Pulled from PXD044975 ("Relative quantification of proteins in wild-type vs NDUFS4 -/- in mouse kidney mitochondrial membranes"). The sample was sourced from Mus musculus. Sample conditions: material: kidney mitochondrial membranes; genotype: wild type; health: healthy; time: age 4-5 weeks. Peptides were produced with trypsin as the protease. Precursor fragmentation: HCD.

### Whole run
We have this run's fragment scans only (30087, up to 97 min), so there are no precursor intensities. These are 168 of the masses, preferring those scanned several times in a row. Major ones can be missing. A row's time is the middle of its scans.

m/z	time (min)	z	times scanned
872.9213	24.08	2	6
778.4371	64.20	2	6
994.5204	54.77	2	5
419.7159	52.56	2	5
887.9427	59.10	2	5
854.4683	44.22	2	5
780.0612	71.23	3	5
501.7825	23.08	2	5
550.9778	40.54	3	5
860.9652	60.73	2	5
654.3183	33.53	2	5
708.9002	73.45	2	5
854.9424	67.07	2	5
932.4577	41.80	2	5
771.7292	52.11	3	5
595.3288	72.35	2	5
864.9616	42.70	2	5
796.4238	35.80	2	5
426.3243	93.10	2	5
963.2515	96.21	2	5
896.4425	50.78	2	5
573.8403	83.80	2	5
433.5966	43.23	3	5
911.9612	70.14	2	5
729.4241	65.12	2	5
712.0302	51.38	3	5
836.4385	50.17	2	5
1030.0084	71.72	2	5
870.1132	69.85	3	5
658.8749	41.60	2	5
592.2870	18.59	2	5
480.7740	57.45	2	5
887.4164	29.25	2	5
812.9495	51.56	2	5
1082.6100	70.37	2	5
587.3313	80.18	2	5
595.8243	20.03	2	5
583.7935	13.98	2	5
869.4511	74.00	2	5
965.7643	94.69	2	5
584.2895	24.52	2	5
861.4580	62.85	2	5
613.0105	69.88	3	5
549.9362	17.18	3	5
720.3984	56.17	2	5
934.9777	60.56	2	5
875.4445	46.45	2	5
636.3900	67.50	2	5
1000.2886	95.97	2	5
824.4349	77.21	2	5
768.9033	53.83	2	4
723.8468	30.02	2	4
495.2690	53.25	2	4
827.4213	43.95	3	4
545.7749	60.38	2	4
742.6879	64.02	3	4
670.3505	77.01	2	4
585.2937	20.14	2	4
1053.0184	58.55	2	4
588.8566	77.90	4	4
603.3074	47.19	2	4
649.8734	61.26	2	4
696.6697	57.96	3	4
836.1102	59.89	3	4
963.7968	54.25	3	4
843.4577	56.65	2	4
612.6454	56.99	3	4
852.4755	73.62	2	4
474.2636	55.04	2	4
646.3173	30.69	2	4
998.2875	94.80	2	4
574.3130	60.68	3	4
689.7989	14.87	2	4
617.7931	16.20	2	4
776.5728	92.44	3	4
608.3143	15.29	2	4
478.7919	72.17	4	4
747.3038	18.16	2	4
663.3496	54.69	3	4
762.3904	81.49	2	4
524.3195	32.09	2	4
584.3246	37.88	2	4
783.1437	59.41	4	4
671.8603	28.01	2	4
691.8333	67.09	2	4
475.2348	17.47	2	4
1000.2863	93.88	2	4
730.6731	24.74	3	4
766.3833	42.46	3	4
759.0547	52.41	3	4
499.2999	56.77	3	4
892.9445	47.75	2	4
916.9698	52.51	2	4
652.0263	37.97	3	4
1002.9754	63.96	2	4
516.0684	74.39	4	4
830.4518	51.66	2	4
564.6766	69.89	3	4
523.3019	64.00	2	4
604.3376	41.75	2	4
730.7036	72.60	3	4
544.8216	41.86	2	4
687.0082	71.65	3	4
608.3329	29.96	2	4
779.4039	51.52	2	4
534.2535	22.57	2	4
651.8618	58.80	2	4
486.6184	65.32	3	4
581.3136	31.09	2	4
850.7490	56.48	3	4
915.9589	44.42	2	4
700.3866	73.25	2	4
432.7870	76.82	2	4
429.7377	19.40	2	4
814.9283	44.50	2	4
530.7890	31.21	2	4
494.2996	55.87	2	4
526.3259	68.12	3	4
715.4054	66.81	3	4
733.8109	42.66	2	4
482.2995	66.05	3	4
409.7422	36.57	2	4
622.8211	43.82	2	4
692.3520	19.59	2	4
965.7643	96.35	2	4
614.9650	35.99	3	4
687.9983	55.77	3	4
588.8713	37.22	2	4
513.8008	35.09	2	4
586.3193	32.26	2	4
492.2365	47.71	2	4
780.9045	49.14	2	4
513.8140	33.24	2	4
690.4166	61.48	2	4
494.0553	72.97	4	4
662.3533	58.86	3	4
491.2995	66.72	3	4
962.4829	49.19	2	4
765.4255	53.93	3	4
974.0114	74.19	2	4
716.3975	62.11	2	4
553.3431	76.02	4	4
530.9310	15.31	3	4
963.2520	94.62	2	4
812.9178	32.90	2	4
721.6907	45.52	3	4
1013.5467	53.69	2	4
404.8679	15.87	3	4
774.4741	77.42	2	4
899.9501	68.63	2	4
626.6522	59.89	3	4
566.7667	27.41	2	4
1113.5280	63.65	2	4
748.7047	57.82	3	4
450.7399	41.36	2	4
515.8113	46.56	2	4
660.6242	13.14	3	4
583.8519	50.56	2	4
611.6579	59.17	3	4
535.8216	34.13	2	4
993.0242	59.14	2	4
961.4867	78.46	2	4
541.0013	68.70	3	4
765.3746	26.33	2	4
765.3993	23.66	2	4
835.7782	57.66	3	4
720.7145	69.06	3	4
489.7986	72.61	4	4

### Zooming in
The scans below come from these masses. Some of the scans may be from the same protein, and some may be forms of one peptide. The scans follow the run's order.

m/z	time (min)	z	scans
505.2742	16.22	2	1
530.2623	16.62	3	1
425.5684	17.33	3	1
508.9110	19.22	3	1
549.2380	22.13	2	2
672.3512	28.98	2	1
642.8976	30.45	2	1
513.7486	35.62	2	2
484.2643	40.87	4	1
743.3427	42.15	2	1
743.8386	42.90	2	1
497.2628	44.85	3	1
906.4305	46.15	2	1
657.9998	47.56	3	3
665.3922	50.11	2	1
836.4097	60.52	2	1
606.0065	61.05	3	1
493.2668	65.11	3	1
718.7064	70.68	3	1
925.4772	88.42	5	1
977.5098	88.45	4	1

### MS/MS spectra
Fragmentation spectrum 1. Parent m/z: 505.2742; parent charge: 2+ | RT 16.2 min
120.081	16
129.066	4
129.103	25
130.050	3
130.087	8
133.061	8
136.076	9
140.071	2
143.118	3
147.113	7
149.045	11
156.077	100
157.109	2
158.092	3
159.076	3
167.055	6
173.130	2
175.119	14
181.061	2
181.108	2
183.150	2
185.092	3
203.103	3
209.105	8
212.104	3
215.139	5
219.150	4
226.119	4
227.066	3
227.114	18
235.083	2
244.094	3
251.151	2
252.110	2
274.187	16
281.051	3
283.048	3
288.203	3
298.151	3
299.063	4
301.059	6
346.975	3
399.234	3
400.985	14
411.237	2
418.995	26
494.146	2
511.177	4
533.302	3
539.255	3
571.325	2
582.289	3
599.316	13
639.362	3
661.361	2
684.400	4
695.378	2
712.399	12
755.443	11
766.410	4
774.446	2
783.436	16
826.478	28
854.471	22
Explained peaks: 156.077 y(1)+; 227.114 y(2)+; 298.151 y(3)+; 411.237 y(4)+; 399.234 b(3)+; 599.316 b(5)+; 712.399 b(6)+; 783.436 b(7)+; 854.471 b(8)+; 209.105 y(2)-H2O+; 582.289 b(5)-NH3+; 695.378 b(6)-NH3+; 766.410 b(7)-NH3+; 684.400 a(6)+; 755.443 a(7)+; 826.478 a(8)+
Candidate: RLEAELAAH (prob. 0.99)
Protein: Spectrin alpha chain, non-erythrocytic 1 (Sptan1, P16546)

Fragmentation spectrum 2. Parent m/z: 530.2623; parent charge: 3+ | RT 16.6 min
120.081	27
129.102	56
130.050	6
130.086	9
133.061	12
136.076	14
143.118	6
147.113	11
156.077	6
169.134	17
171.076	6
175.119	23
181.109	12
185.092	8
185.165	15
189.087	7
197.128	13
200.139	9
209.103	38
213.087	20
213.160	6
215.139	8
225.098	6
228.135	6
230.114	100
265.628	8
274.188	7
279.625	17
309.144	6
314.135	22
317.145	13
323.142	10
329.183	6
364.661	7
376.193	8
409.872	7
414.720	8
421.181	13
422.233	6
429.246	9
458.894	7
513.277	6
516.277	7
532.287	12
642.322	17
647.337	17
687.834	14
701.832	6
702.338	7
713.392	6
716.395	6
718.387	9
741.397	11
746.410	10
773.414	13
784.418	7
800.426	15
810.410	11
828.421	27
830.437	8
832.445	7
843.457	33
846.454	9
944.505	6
Explained peaks: 175.119 y(1)+; 647.337 y(5)+; 746.410 y(6)+; 843.457 y(7)+; 422.233 y(7)++; 944.505 y(8)+; 516.277 y(9)++; 642.322 y(11)++; 209.103 b(2)+; 421.181 b(4)+; 279.625 b(5)++; 323.142 b(6)++; 314.135 b(6)-H2O++; 364.661 b(7)-H2O++; 181.109 a(2)+
Candidate: HAPDHSTPVEETLR (prob. 0.99)
Protein: Aflatoxin B1 aldehyde reductase member 2 (Akr7a2, Q8CG76)

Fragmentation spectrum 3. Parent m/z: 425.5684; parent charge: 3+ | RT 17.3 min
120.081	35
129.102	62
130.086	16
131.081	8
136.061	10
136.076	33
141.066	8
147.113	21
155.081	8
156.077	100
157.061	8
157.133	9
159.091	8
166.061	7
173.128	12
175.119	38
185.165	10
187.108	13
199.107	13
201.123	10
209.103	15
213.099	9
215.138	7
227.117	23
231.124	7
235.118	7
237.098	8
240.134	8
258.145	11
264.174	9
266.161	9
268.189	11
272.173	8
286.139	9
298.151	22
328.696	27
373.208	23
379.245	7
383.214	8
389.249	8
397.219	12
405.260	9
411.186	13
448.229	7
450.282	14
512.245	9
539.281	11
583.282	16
Explained peaks: 156.077 y(1)+; 227.117 y(2)+; 298.151 y(3)+; 397.219 y(4)+; 512.245 y(5)+; 583.282 y(6)+; 266.161 b(2)+; 450.282 b(4)+; 209.103 y(2)-H2O+; 286.139 int ADV
Candidate: KHALLEADVAAH (prob. 0.99)
Protein: Spectrin alpha chain, non-erythrocytic 1 (Sptan1, P16546)

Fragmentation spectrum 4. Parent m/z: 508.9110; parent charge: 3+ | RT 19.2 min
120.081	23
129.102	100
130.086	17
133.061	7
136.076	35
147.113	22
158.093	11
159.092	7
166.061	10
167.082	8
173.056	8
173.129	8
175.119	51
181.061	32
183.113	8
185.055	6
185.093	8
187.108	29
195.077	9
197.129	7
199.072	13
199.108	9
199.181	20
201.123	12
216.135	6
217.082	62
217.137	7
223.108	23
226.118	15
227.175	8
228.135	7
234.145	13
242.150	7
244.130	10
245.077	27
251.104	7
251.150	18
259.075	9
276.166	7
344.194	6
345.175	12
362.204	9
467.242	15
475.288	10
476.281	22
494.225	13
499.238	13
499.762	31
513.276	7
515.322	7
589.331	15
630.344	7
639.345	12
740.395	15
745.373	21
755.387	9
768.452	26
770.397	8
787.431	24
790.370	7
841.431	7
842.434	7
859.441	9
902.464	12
Explained peaks: 147.113 y(1)+; 234.145 y(2)+; 362.204 y(3)+; 475.288 y(4)+; 589.331 y(5)+; 787.431 y(7)+; 902.464 y(8)+; 245.077 b(2)+; 129.102 y(1)-H2O+; 130.086 y(1)-NH3+; 216.135 y(2)-H2O+; 344.194 y(3)-H2O+; 345.175 y(3)-NH3+; 217.082 a(2)+; 494.225 int SYKD; 136.076 imm Y
Candidate: DESYKDPTNIQSK (prob. 0.99)
Protein: Spectrin alpha chain, non-erythrocytic 1 (Sptan1, P16546)

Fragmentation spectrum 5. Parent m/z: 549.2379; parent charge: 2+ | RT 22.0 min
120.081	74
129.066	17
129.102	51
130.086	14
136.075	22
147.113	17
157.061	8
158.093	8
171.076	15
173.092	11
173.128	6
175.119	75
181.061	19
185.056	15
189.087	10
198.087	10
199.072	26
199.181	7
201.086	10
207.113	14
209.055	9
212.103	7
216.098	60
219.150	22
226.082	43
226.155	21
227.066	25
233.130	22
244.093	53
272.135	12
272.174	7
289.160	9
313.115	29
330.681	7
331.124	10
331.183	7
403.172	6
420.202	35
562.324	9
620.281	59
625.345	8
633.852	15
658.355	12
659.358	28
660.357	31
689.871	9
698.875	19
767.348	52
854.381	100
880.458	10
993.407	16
Explained peaks: 175.119 y(1)+; 289.160 y(2)+; 420.202 y(3)+; 620.281 y(5)+; 767.348 y(6)+; 854.381 y(7)+; 244.093 b(2)+; 331.124 b(3)+; 158.093 y(1)-NH3+; 272.135 y(2)-NH3+; 403.172 y(3)-NH3+; 226.082 b(2)-H2O+; 227.066 b(2)-NH3+; 313.115 b(3)-H2O+; 216.098 a(2)+; 173.092 int AE-CO; 201.086 int AE; 120.081 imm F
Candidate: NESFAEMNR (prob. 0.99)
Protein: Cytochrome c oxidase subunit 4 isoform 1, mitochondrial (Cox4i1, P19783)

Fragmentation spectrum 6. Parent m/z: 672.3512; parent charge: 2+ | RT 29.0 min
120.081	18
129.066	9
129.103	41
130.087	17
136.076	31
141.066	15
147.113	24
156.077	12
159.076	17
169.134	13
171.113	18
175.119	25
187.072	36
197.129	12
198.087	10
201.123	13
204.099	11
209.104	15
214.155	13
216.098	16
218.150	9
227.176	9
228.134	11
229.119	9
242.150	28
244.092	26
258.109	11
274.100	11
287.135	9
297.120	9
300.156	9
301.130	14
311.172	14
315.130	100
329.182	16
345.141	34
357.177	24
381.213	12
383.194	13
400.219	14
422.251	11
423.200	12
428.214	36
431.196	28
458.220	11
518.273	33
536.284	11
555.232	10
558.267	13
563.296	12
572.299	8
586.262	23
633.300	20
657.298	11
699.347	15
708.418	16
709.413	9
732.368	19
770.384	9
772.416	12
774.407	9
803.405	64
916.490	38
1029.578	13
Explained peaks: 147.113 y(1)+; 218.150 y(2)+; 381.213 y(3)+; 518.273 y(4)+; 633.300 y(5)+; 732.368 y(6)+; 803.405 y(7)+; 916.490 y(8)+; 1029.578 y(9)+; 187.072 b(2)+; 315.130 b(3)+; 428.214 b(4)+; 129.103 y(1)-H2O+; 130.087 y(1)-NH3+; 201.123 y(2)-NH3+; 297.120 b(3)-H2O+; 159.076 a(2)+; 287.135 a(3)+; 400.219 a(4)+; 171.113 int AV; 214.155 int QL-CO; 216.098 int DQ-CO; 227.176 int LI; 242.150 int QL; 244.092 int DQ; 301.130 int HY; 357.177 int DQL; 423.200 int AVDH; 136.076 imm Y
Candidate: ADQLIAVDHYAK (prob. 0.99)
Protein: Spectrin alpha chain, non-erythrocytic 1 (Sptan1, P16546)

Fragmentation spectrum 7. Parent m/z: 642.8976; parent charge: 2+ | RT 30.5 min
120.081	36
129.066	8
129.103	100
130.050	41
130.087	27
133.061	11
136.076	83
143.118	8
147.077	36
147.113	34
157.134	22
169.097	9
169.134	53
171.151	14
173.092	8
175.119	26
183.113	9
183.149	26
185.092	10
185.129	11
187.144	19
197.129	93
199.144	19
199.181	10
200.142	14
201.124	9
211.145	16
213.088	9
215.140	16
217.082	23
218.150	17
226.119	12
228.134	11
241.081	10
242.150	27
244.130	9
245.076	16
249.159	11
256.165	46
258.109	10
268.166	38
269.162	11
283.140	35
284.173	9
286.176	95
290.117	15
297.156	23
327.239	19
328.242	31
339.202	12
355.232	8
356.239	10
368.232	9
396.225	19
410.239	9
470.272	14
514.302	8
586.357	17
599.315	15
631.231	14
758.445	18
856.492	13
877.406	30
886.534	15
Explained peaks: 147.113 y(1)+; 218.150 y(2)+; 758.445 y(7)+; 886.534 y(8)+; 586.357 y(11)++; 215.140 b(2)+; 286.176 b(3)+; 129.103 y(1)-H2O+; 130.087 y(1)-NH3+; 201.124 y(2)-NH3+; 197.129 b(2)-H2O+; 268.166 b(3)-H2O+; 187.144 a(2)+; 256.165 int LAA; 355.232 int QLL
Candidate: ITALKDQLLAAK (prob. 0.99)
Protein: Spectrin alpha chain, non-erythrocytic 1 (Sptan1, P16546)

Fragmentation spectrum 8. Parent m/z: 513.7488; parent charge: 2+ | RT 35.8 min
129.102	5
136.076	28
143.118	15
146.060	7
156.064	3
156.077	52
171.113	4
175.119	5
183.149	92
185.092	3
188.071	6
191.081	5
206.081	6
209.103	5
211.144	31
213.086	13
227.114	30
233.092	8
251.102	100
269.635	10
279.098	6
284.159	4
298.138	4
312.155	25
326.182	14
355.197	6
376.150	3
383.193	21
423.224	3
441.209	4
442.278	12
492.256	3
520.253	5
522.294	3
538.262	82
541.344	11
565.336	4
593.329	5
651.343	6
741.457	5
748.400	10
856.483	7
Explained peaks: 156.077 y(1)+; 227.114 y(2)+; 326.182 y(3)+; 441.209 y(4)+; 538.262 y(5)+; 269.635 y(5)++; 651.343 y(6)+; 748.400 y(7)+; 279.098 b(2)+; 376.150 b(3)+; 209.103 y(2)-H2O+; 520.253 y(5)-H2O+; 251.102 a(2)+; 143.118 int VA-CO; 171.113 int VA; 183.149 int PL-CO; 185.092 int PD-CO; 211.144 int PL; 213.086 int PD; 312.155 int PDV; 383.193 int PDVA; 423.224 int PLPD; 522.294 int PLPDV; 593.329 int PLPDVA; 136.076 imm Y
Candidate: DYPLPDVAH (prob. 0.99)
Protein: Cytochrome c oxidase subunit 4 isoform 1, mitochondrial (Cox4i1, P19783)

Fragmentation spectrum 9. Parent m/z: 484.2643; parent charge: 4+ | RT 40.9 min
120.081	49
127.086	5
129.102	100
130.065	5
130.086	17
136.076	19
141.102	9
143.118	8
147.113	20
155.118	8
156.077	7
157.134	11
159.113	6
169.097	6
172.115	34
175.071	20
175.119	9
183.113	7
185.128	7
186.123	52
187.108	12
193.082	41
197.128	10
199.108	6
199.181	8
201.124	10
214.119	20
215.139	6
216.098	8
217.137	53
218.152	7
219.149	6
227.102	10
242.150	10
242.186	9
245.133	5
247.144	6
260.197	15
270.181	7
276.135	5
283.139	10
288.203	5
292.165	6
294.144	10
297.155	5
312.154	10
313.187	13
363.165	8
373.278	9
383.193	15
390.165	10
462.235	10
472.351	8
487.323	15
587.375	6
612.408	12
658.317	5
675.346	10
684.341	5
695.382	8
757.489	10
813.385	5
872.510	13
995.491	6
Explained peaks: 147.113 y(1)+; 260.197 y(2)+; 373.278 y(3)+; 472.351 y(4)+; 587.375 y(5)+; 757.489 y(7)+; 872.510 y(8)+; 695.382 y(12)++; 245.133 b(2)+; 129.102 y(1)-H2O+; 130.086 y(1)-NH3+; 242.186 y(2)-H2O+; 217.137 a(2)+; 390.165 int PEY; 136.076 imm Y
Candidate: MIDGKPEYKN[+0.9840]GLDVLLK (prob. 0.98)
Protein: Mitochondrial 2-oxoglutarate/malate carrier protein (Slc25a11, Q9CR62)

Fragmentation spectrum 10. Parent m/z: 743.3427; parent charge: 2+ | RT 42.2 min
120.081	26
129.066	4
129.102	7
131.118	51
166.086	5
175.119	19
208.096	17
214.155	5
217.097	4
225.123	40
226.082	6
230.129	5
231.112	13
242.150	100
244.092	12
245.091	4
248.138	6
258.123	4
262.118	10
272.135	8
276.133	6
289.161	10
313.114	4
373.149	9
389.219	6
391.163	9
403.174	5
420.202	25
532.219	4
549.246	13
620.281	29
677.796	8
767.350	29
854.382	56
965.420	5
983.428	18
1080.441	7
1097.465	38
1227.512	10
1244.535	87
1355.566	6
Relative to scan 5, the neutral mass is about 388.21 Da heavier. Recurring here: scan 5's y(1)+, y(2)+, y(3)+, y(5)+, y(6)+ and y(7)+.
Explained peaks: 175.119 y(1)+; 289.161 y(2)+; 420.202 y(3)+; 549.246 y(4)+; 620.281 y(5)+; 767.350 y(6)+; 854.382 y(7)+; 983.428 y(8)+; 1097.465 y(9)+; 1244.535 y(10)+; 242.150 b(2)+; 389.219 b(3)+; 272.135 y(2)-NH3+; 403.174 y(3)-NH3+; 532.219 y(4)-NH3+; 965.420 y(8)-H2O+; 1080.441 y(9)-NH3+; 1227.512 y(10)-NH3+; 1355.566 y(11)-NH3+; 677.796 y(11)-H2O++; 225.123 b(2)-NH3+; 214.155 a(2)+; 226.082 int NE-H2O; 244.092 int NE; 248.138 int QF-CO; 262.118 int FN; 276.133 int QF; 373.149 int FNE-H2O; 391.163 int FNE; 120.081 imm F
Candidate: IQFNESFAEMNR (prob. 0.99)
Protein: Cytochrome c oxidase subunit 4 isoform 1, mitochondrial (Cox4i1, P19783)

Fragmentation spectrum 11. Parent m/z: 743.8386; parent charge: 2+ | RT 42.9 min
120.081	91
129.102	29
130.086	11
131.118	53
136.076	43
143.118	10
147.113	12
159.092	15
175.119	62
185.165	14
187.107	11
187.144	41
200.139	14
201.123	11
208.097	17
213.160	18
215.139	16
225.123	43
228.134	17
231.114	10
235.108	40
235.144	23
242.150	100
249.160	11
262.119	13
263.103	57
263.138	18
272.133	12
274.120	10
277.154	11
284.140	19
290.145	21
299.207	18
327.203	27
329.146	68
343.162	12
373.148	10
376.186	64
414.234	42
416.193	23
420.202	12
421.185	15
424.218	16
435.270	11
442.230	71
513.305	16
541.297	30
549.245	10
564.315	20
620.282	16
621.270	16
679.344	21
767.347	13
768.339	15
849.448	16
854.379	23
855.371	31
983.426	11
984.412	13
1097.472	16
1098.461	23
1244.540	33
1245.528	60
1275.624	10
Compared with scan 10, this peptide measures about 0.99 Da heavier. The peaks in common include that scan's b(2)+ and y(1)+. Shifted by that mass: scan 10's y(2)+ to 290.145, y(3)+ to 421.185, y(5)+ to 621.270, y(6)+ to 768.339, y(7)+ to 855.371.
Explained peaks: 175.119 y(1)+; 290.145 y(2)+; 421.185 y(3)+; 621.270 y(5)+; 768.339 y(6)+; 855.371 y(7)+; 984.412 y(8)+; 1098.461 y(9)+; 1245.528 y(10)+; 242.150 b(2)+; 225.123 b(2)-NH3+; 120.081 imm F
Candidate: IQFNESFAEMN[+0.9840]R (prob. 0.70); or IQFN[+0.9840]ESFAEMNR (prob. 0.15)
These differ only in where the modification sits.
Protein: Cytochrome c oxidase subunit 4 isoform 1, mitochondrial (Cox4i1, P19783)

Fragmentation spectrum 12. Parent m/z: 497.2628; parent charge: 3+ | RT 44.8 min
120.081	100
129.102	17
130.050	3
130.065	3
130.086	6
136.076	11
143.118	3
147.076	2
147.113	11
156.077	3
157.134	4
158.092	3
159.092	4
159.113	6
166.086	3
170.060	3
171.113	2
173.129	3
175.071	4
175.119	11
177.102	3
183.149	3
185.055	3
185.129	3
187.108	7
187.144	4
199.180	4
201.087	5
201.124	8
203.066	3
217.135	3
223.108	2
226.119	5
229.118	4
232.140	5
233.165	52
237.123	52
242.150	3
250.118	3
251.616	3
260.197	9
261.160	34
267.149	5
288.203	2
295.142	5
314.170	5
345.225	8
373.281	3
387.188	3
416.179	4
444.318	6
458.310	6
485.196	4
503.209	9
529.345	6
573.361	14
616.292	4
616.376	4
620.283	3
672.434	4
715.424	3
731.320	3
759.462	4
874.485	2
Explained peaks: 147.113 y(1)+; 260.197 y(2)+; 373.281 y(3)+; 187.144 y(3)++; 444.318 y(4)+; 573.361 y(5)+; 672.434 y(6)+; 759.462 y(7)+; 874.485 y(8)+; 416.179 b(4)+; 503.209 b(5)+; 616.292 b(6)+; 731.320 b(7)+; 129.102 y(1)-H2O+; 130.086 y(1)-NH3+; 226.119 b(2)-H2O+; 485.196 b(5)-H2O+
Candidate: DKGDSLDSVEALIK (prob. 0.99)
Protein: Spectrin alpha chain, non-erythrocytic 1 (Sptan1, P16546)

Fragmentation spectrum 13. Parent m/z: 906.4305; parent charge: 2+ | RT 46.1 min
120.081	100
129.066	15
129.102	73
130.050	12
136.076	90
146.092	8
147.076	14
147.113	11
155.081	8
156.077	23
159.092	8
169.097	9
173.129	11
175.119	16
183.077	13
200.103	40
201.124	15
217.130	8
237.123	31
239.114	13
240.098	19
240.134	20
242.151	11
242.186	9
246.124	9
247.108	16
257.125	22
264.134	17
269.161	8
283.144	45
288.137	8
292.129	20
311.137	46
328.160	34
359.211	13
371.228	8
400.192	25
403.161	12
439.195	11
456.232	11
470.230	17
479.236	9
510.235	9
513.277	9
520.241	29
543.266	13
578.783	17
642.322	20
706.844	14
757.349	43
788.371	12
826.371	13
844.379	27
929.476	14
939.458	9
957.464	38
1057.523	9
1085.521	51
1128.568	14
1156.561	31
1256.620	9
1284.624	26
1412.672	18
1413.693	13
Explained peaks: 237.123 y(2)+; 400.192 b(3)+; 513.277 b(4)+; 642.322 b(5)+; 757.349 b(6)+; 844.379 b(7)+; 957.464 b(8)+; 479.236 b(8)++; 1085.521 b(9)+; 543.266 b(9)++; 1156.561 b(10)+; 578.783 b(10)++; 1284.624 b(11)+; 1412.672 b(12)+; 706.844 b(12)++; 788.371 b(13)++; 510.235 y(4)-H2O+; 826.371 b(7)-H2O+; 939.458 b(8)-H2O+; 470.230 b(8)-H2O++; 1057.523 a(9)+; 1128.568 a(10)+; 1256.620 a(11)+; 173.129 int SL-CO; 200.103 int QA; 201.124 int SL; 242.151 int LQ; 257.125 int QQ; 264.134 int QY-CO; 283.144 int YF-CO; 292.129 int QY; 311.137 int YF; 328.160 int QAQ; 439.195 int QYF; 120.081 imm F; 136.076 imm Y
Candidate: RQDLEDSLQAQQYFA (prob. 0.99)
Protein: Spectrin alpha chain, non-erythrocytic 1 (Sptan1, P16546)

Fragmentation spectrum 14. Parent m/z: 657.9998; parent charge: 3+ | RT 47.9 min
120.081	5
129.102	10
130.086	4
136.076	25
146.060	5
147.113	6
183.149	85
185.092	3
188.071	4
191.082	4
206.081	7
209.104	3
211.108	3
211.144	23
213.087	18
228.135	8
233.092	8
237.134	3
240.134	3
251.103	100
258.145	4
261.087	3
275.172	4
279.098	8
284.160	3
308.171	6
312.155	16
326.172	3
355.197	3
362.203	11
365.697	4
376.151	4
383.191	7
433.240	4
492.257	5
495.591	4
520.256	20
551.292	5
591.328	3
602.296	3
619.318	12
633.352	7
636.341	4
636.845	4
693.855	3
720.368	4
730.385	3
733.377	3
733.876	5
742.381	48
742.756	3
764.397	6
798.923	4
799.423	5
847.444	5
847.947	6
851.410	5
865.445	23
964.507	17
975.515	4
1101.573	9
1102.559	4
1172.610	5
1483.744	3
Against scan 8, this peptide measures about 945.49 Da heavier. The peaks in common include scan 8's b(2)+ and b(3)+. Shifted by that mass, divided by the ion's charge: scan 8's y(1)+ to 1101.573 (y(10)+ here), y(2)+ to 1172.610 (y(11)+ here), y(5)+ to 1483.744 (y(14)+ here), y(5)++ to 742.381 (y(14)++ here).
Explained peaks: 147.113 y(1)+; 275.172 y(2)+; 362.203 y(3)+; 433.240 y(4)+; 633.352 y(6)+; 764.397 y(7)+; 865.445 y(8)+; 964.507 y(9)+; 1101.573 y(10)+; 551.292 y(10)++; 1172.610 y(11)+; 636.341 y(12)++; 693.855 y(13)++; 1483.744 y(14)+; 742.381 y(14)++; 798.923 y(15)++; 847.444 y(16)++; 279.098 b(2)+; 376.151 b(3)+; 129.102 y(1)-H2O+; 130.086 y(1)-NH3+; 258.145 y(2)-NH3+; 733.377 y(14)-H2O++; 261.087 b(2)-H2O+; 251.103 a(2)+; 183.149 int PL-CO; 185.092 int PD-CO; 209.104 int AH; 211.144 int PL; 213.087 int PD; 237.134 int HV; 308.171 int VAH; 312.155 int PDV; 326.172 int LPD; 383.191 int PDVA; 619.318 int PDVAHV; 136.076 imm Y; 636.845 y(12)++ M+1; 733.876 y(14)-H2O++ M+1; 799.423 y(15)++ M+1; 847.947 y(16)++ M+1
Candidate: DYPLPDVAHVTMLSASQK (prob. 0.99)
Protein: Cytochrome c oxidase subunit 4 isoform 1, mitochondrial (Cox4i1, P19783)

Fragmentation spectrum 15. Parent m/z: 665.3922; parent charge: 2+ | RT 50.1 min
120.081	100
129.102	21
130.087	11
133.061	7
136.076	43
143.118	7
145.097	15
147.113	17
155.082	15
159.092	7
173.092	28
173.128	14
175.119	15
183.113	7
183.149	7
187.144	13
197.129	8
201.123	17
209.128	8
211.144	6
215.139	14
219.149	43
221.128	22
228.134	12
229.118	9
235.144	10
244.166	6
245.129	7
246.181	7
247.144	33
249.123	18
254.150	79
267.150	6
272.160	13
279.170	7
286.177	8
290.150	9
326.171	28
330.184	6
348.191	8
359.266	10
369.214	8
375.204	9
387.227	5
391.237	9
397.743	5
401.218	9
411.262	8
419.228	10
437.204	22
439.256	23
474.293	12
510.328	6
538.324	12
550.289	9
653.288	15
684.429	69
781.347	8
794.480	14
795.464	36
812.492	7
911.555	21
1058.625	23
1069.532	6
Explained peaks: 147.113 y(1)+; 246.181 y(2)+; 359.266 y(3)+; 474.293 y(4)+; 684.429 y(6)+; 812.492 y(7)+; 911.555 y(8)+; 1058.625 y(9)+; 173.092 b(2)+; 272.160 b(3)+; 419.228 b(4)+; 129.102 y(1)-H2O+; 130.087 y(1)-NH3+; 794.480 y(7)-H2O+; 795.464 y(7)-NH3+; 397.743 y(7)-H2O++; 155.082 b(2)-H2O+; 254.150 b(3)-H2O+; 401.218 b(4)-H2O+; 145.097 a(2)+; 244.166 a(3)+; 391.237 a(4)+; 173.128 int TV-CO; 183.113 int TV-H2O; 183.149 int PL-CO; 201.123 int TV; 211.144 int PL; 219.149 int VF-CO; 228.134 int VQ; 229.118 int LD; 247.144 int VF; 326.171 int PLD; 330.184 int TVF-H2O; 348.191 int TVF; 375.204 int FVQ; 439.256 int PLDL; 538.324 int PLDLV; 120.081 imm F
Candidate: ATVFVQPLDLVK (prob. 0.99)
Protein: Mitochondrial 2-oxoglutarate/malate carrier protein (Slc25a11, Q9CR62)

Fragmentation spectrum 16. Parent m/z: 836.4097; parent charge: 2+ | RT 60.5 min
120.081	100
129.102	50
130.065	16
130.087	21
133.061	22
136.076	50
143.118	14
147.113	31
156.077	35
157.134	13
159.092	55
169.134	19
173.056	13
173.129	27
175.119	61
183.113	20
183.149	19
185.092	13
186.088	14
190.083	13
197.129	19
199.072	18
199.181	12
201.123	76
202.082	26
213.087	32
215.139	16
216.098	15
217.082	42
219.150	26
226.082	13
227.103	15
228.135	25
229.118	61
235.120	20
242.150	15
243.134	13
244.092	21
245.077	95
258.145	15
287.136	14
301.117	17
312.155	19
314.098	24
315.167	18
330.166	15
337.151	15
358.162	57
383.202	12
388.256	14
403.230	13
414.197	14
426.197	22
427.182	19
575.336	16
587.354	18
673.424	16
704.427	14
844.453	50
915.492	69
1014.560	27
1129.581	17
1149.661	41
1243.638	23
Explained peaks: 175.119 y(1)+; 403.230 y(3)+; 587.354 y(5)+; 844.453 y(8)+; 915.492 y(9)+; 1014.560 y(10)+; 1129.581 y(11)+; 1243.638 y(12)+; 245.077 b(2)+; 358.162 b(3)+; 217.082 a(2)+; 330.166 a(3)+; 228.135 int VAG; 301.117 int AND; 414.197 int LAND
Candidate: DELANDVAGAEALLDR (prob. 0.99)
Protein: Spectrin alpha chain, non-erythrocytic 1 (Sptan1, P16546)

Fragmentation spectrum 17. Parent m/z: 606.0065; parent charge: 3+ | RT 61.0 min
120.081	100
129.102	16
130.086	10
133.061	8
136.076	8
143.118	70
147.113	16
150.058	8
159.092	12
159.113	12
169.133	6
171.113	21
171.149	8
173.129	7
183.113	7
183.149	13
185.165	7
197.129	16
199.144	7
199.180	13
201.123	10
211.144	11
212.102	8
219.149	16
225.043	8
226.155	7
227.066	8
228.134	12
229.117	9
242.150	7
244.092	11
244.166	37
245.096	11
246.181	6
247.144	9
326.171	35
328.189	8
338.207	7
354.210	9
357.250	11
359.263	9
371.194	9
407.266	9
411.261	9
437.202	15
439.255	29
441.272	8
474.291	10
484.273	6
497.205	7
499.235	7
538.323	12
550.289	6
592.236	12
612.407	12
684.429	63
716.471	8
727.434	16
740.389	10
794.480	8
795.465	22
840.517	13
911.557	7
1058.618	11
Against scan 15, the neutral mass is about 486.23 Da heavier. Shared peaks include scan 15's y(1)+, y(2)+, y(3)+, y(4)+, y(6)+, y(8)+ and y(9)+.
Explained peaks: 147.113 y(1)+; 246.181 y(2)+; 359.263 y(3)+; 474.291 y(4)+; 684.429 y(6)+; 911.557 y(8)+; 1058.618 y(9)+; 171.113 b(2)+; 242.150 b(3)+; 129.102 y(1)-H2O+; 130.086 y(1)-NH3+; 794.480 y(7)-H2O+; 795.465 y(7)-NH3+; 143.118 a(2)+; 173.129 int TV-CO; 183.113 int TV-H2O; 183.149 int PL-CO; 201.123 int TV; 211.144 int PL; 219.149 int VF-CO; 228.134 int VQ; 229.117 int LD; 247.144 int VF; 326.171 int PLD; 328.189 int DLV; 439.255 int PLDL; 441.272 int LDLV; 538.323 int PLDLV; 120.081 imm F
Candidate: GLAGMGATVFVQPLDLVK (prob. 0.99)
Protein: Mitochondrial 2-oxoglutarate/malate carrier protein (Slc25a11, Q9CR62)

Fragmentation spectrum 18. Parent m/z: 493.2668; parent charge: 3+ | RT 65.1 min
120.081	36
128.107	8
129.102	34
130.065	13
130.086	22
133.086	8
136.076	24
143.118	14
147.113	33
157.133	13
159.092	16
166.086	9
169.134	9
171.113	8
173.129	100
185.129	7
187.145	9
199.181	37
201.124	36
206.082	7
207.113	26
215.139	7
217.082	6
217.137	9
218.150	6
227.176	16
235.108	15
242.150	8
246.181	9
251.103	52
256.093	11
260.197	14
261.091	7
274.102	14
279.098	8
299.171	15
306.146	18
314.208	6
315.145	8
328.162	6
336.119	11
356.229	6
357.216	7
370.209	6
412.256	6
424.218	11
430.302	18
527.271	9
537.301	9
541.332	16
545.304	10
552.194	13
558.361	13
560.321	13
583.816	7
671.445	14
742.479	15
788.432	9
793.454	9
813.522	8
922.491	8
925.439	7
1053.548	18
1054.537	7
Explained peaks: 147.113 y(1)+; 260.197 y(2)+; 187.145 y(3)++; 430.302 y(4)+; 558.361 y(5)+; 671.445 y(6)+; 742.479 y(7)+; 813.522 y(8)+; 279.098 b(2)+; 336.119 b(3)+; 552.194 b(5)+; 129.102 y(1)-H2O+; 130.086 y(1)-NH3+; 541.332 y(5)-NH3+; 251.103 a(2)+; 256.093 int GDT-H2O; 274.102 int GDT; 299.171 int IQG; 357.216 int TLAA; 370.209 int AIQG; 412.256 int IQGL; 136.076 imm Y
Candidate: DYGDTLAAIQGLLK (prob. 0.99)
Protein: Spectrin alpha chain, non-erythrocytic 1 (Sptan1, P16546)

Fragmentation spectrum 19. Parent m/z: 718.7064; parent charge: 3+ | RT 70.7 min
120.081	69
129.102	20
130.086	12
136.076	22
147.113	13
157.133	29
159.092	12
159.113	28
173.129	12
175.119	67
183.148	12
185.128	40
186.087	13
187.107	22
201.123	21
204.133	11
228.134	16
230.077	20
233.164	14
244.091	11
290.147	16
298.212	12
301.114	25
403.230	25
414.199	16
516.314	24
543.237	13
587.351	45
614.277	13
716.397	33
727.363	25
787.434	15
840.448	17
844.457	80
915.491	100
Compared with scan 16, the neutral mass is about 482.29 Da heavier. Recurring here: scan 16's y(1)+, y(3)+, y(5)+, y(8)+ and y(9)+. Moved by the same mass: that scan's b(2)+ to 727.363 (b(7)+ here), b(3)+ to 840.448 (b(8)+ here).
Explained peaks: 175.119 y(1)+; 290.147 y(2)+; 403.230 y(3)+; 516.314 y(4)+; 587.351 y(5)+; 716.397 y(6)+; 787.434 y(7)+; 844.457 y(8)+; 915.491 y(9)+; 185.128 b(2)+; 298.212 b(3)+; 727.363 b(7)+; 840.448 b(8)+; 157.133 a(2)+; 186.087 int NA; 228.134 int IN; 230.077 int ND; 301.114 int NAD; 414.199 int INAD
Candidate: ALINADELANDVAGAEALLDR (prob. 0.99)
Protein: Spectrin alpha chain, non-erythrocytic 1 (Sptan1, P16546)

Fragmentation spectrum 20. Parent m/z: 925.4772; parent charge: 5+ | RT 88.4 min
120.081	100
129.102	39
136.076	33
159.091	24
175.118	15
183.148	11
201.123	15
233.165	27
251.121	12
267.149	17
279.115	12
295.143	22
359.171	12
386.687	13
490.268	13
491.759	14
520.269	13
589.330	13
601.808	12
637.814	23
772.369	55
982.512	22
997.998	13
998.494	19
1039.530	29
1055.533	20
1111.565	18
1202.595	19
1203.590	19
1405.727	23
Explained peaks: 175.118 y(1)+; 772.369 y(6)+; 386.687 y(6)++; 982.512 y(8)+; 491.759 y(8)++; 1039.530 y(9)+; 520.269 y(9)++; 1202.595 y(10)+; 601.808 y(10)++; 997.998 y(16)++; 1203.590 b(11)+; 637.814 b(12)++; 998.494 b(9)-NH3+; 201.123 int TV; 251.121 int MF-CO; 267.149 int FF-CO; 279.115 int MF; 295.143 int FF; 120.081 imm F; 136.076 imm Y; 159.091 imm W
Candidate: GTNEWKTVVGMAMFFIGFTALVLIWEKSYVYGPIPHTFDR via the M+2 peak (prob. 0.60)
Protein: Cytochrome c oxidase subunit 4 isoform 1, mitochondrial (Cox4i1, P19783), if the peptide is right

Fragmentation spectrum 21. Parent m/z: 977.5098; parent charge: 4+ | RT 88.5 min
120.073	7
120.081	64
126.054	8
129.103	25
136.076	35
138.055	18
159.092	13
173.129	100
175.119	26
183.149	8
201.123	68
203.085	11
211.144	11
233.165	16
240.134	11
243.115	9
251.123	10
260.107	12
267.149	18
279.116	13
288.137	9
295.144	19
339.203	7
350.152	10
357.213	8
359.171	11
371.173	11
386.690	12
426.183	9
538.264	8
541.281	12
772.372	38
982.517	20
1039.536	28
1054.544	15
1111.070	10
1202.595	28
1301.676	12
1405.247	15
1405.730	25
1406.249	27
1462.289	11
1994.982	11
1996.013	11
Explained peaks: 175.119 y(1)+; 538.264 y(4)+; 772.372 y(6)+; 386.690 y(6)++; 982.517 y(8)+; 1039.536 y(9)+; 1202.595 y(10)+; 1301.676 y(11)+; 1994.982 y(16)+; 1054.544 y(17)++; 1111.070 y(18)++; 1405.247 y(24)++; 201.123 b(2)+; 357.213 b(4)+; 339.203 b(4)-H2O+; 541.281 b(6)-H2O+; 173.129 a(2)+; 183.149 int PI-CO; 203.085 int MA; 211.144 int PI; 251.123 int MF-CO; 260.107 int GMA; 267.149 int FF-CO; 279.116 int MF; 288.137 int VGM; 295.144 int FF; 350.152 int AMF; 426.183 int MFF; 120.081 imm F; 136.076 imm Y; 159.092 imm W
Candidate: TVVGMAMFFIGFTALVLIWEKSYVYGPIPHTFDR via the M+1 peak (prob. 0.90)
Protein: Cytochrome c oxidase subunit 4 isoform 1, mitochondrial (Cox4i1, P19783)

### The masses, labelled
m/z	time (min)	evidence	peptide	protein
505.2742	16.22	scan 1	RLEAELAAH	Sptan1
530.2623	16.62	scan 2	HAPDHSTPVEETLR	Akr7a2
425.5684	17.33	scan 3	KHALLEADVAAH	Sptan1
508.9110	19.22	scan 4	DESYKDPTNIQSK	Sptan1
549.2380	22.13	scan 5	NESFAEMNR	Cox4i1
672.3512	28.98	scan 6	ADQLIAVDHYAK	Sptan1
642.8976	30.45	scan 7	ITALKDQLLAAK	Sptan1
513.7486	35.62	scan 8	DYPLPDVAH	Cox4i1
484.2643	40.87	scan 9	MIDGKPEYKN[+0.9840]GLDVLLK	Slc25a11
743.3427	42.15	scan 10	IQFNESFAEMNR	Cox4i1
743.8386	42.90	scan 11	IQFNESFAEMN[+0.9840]R (site uncertain)	Cox4i1
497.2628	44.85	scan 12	DKGDSLDSVEALIK	Sptan1
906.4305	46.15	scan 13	RQDLEDSLQAQQYFA	Sptan1
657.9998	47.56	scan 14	DYPLPDVAHVTMLSASQK	Cox4i1
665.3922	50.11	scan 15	ATVFVQPLDLVK	Slc25a11
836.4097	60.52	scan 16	DELANDVAGAEALLDR	Sptan1
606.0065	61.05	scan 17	GLAGMGATVFVQPLDLVK	Slc25a11
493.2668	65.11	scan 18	DYGDTLAAIQGLLK	Sptan1
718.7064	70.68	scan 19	ALINADELANDVAGAEALLDR	Sptan1
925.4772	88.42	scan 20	GTNEWKTVVGMAMFFIGFTALVLIWEKSYVYGPIPHTFDR via the M+2 peak (uncertain)	Cox4i1, if the peptide is right
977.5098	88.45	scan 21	TVVGMAMFFIGFTALVLIWEKSYVYGPIPHTFDR via the M+1 peak	Cox4i1

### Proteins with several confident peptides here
- Scans 1, 3, 4, 6, 7, 12, 13, 16, 18 and 19: 10 peptides of Spectrin alpha chain, non-erythrocytic 1 (Sptan1, P16546). These scans cover residues 382-402, 719-730, 883-897, 1472-1485, 1508-1519, 1576-1588, 1808-1816, 1897-1910 and 2036-2047 of its 2472 residues.
- Scans 5, 8, 10, 11, 14 and 21: 5 peptides of Cytochrome c oxidase subunit 4 isoform 1, mitochondrial (Cox4i1, P19783). These scans cover residues 43-60, 84-95 and 102-135 of its 169 residues. Scan 20 may belong here too.
- Scans 9, 15 and 17: 3 peptides of Mitochondrial 2-oxoglutarate/malate carrier protein (Slc25a11, Q9CR62). These scans cover residues 29-46 and 252-268 of its 314 residues.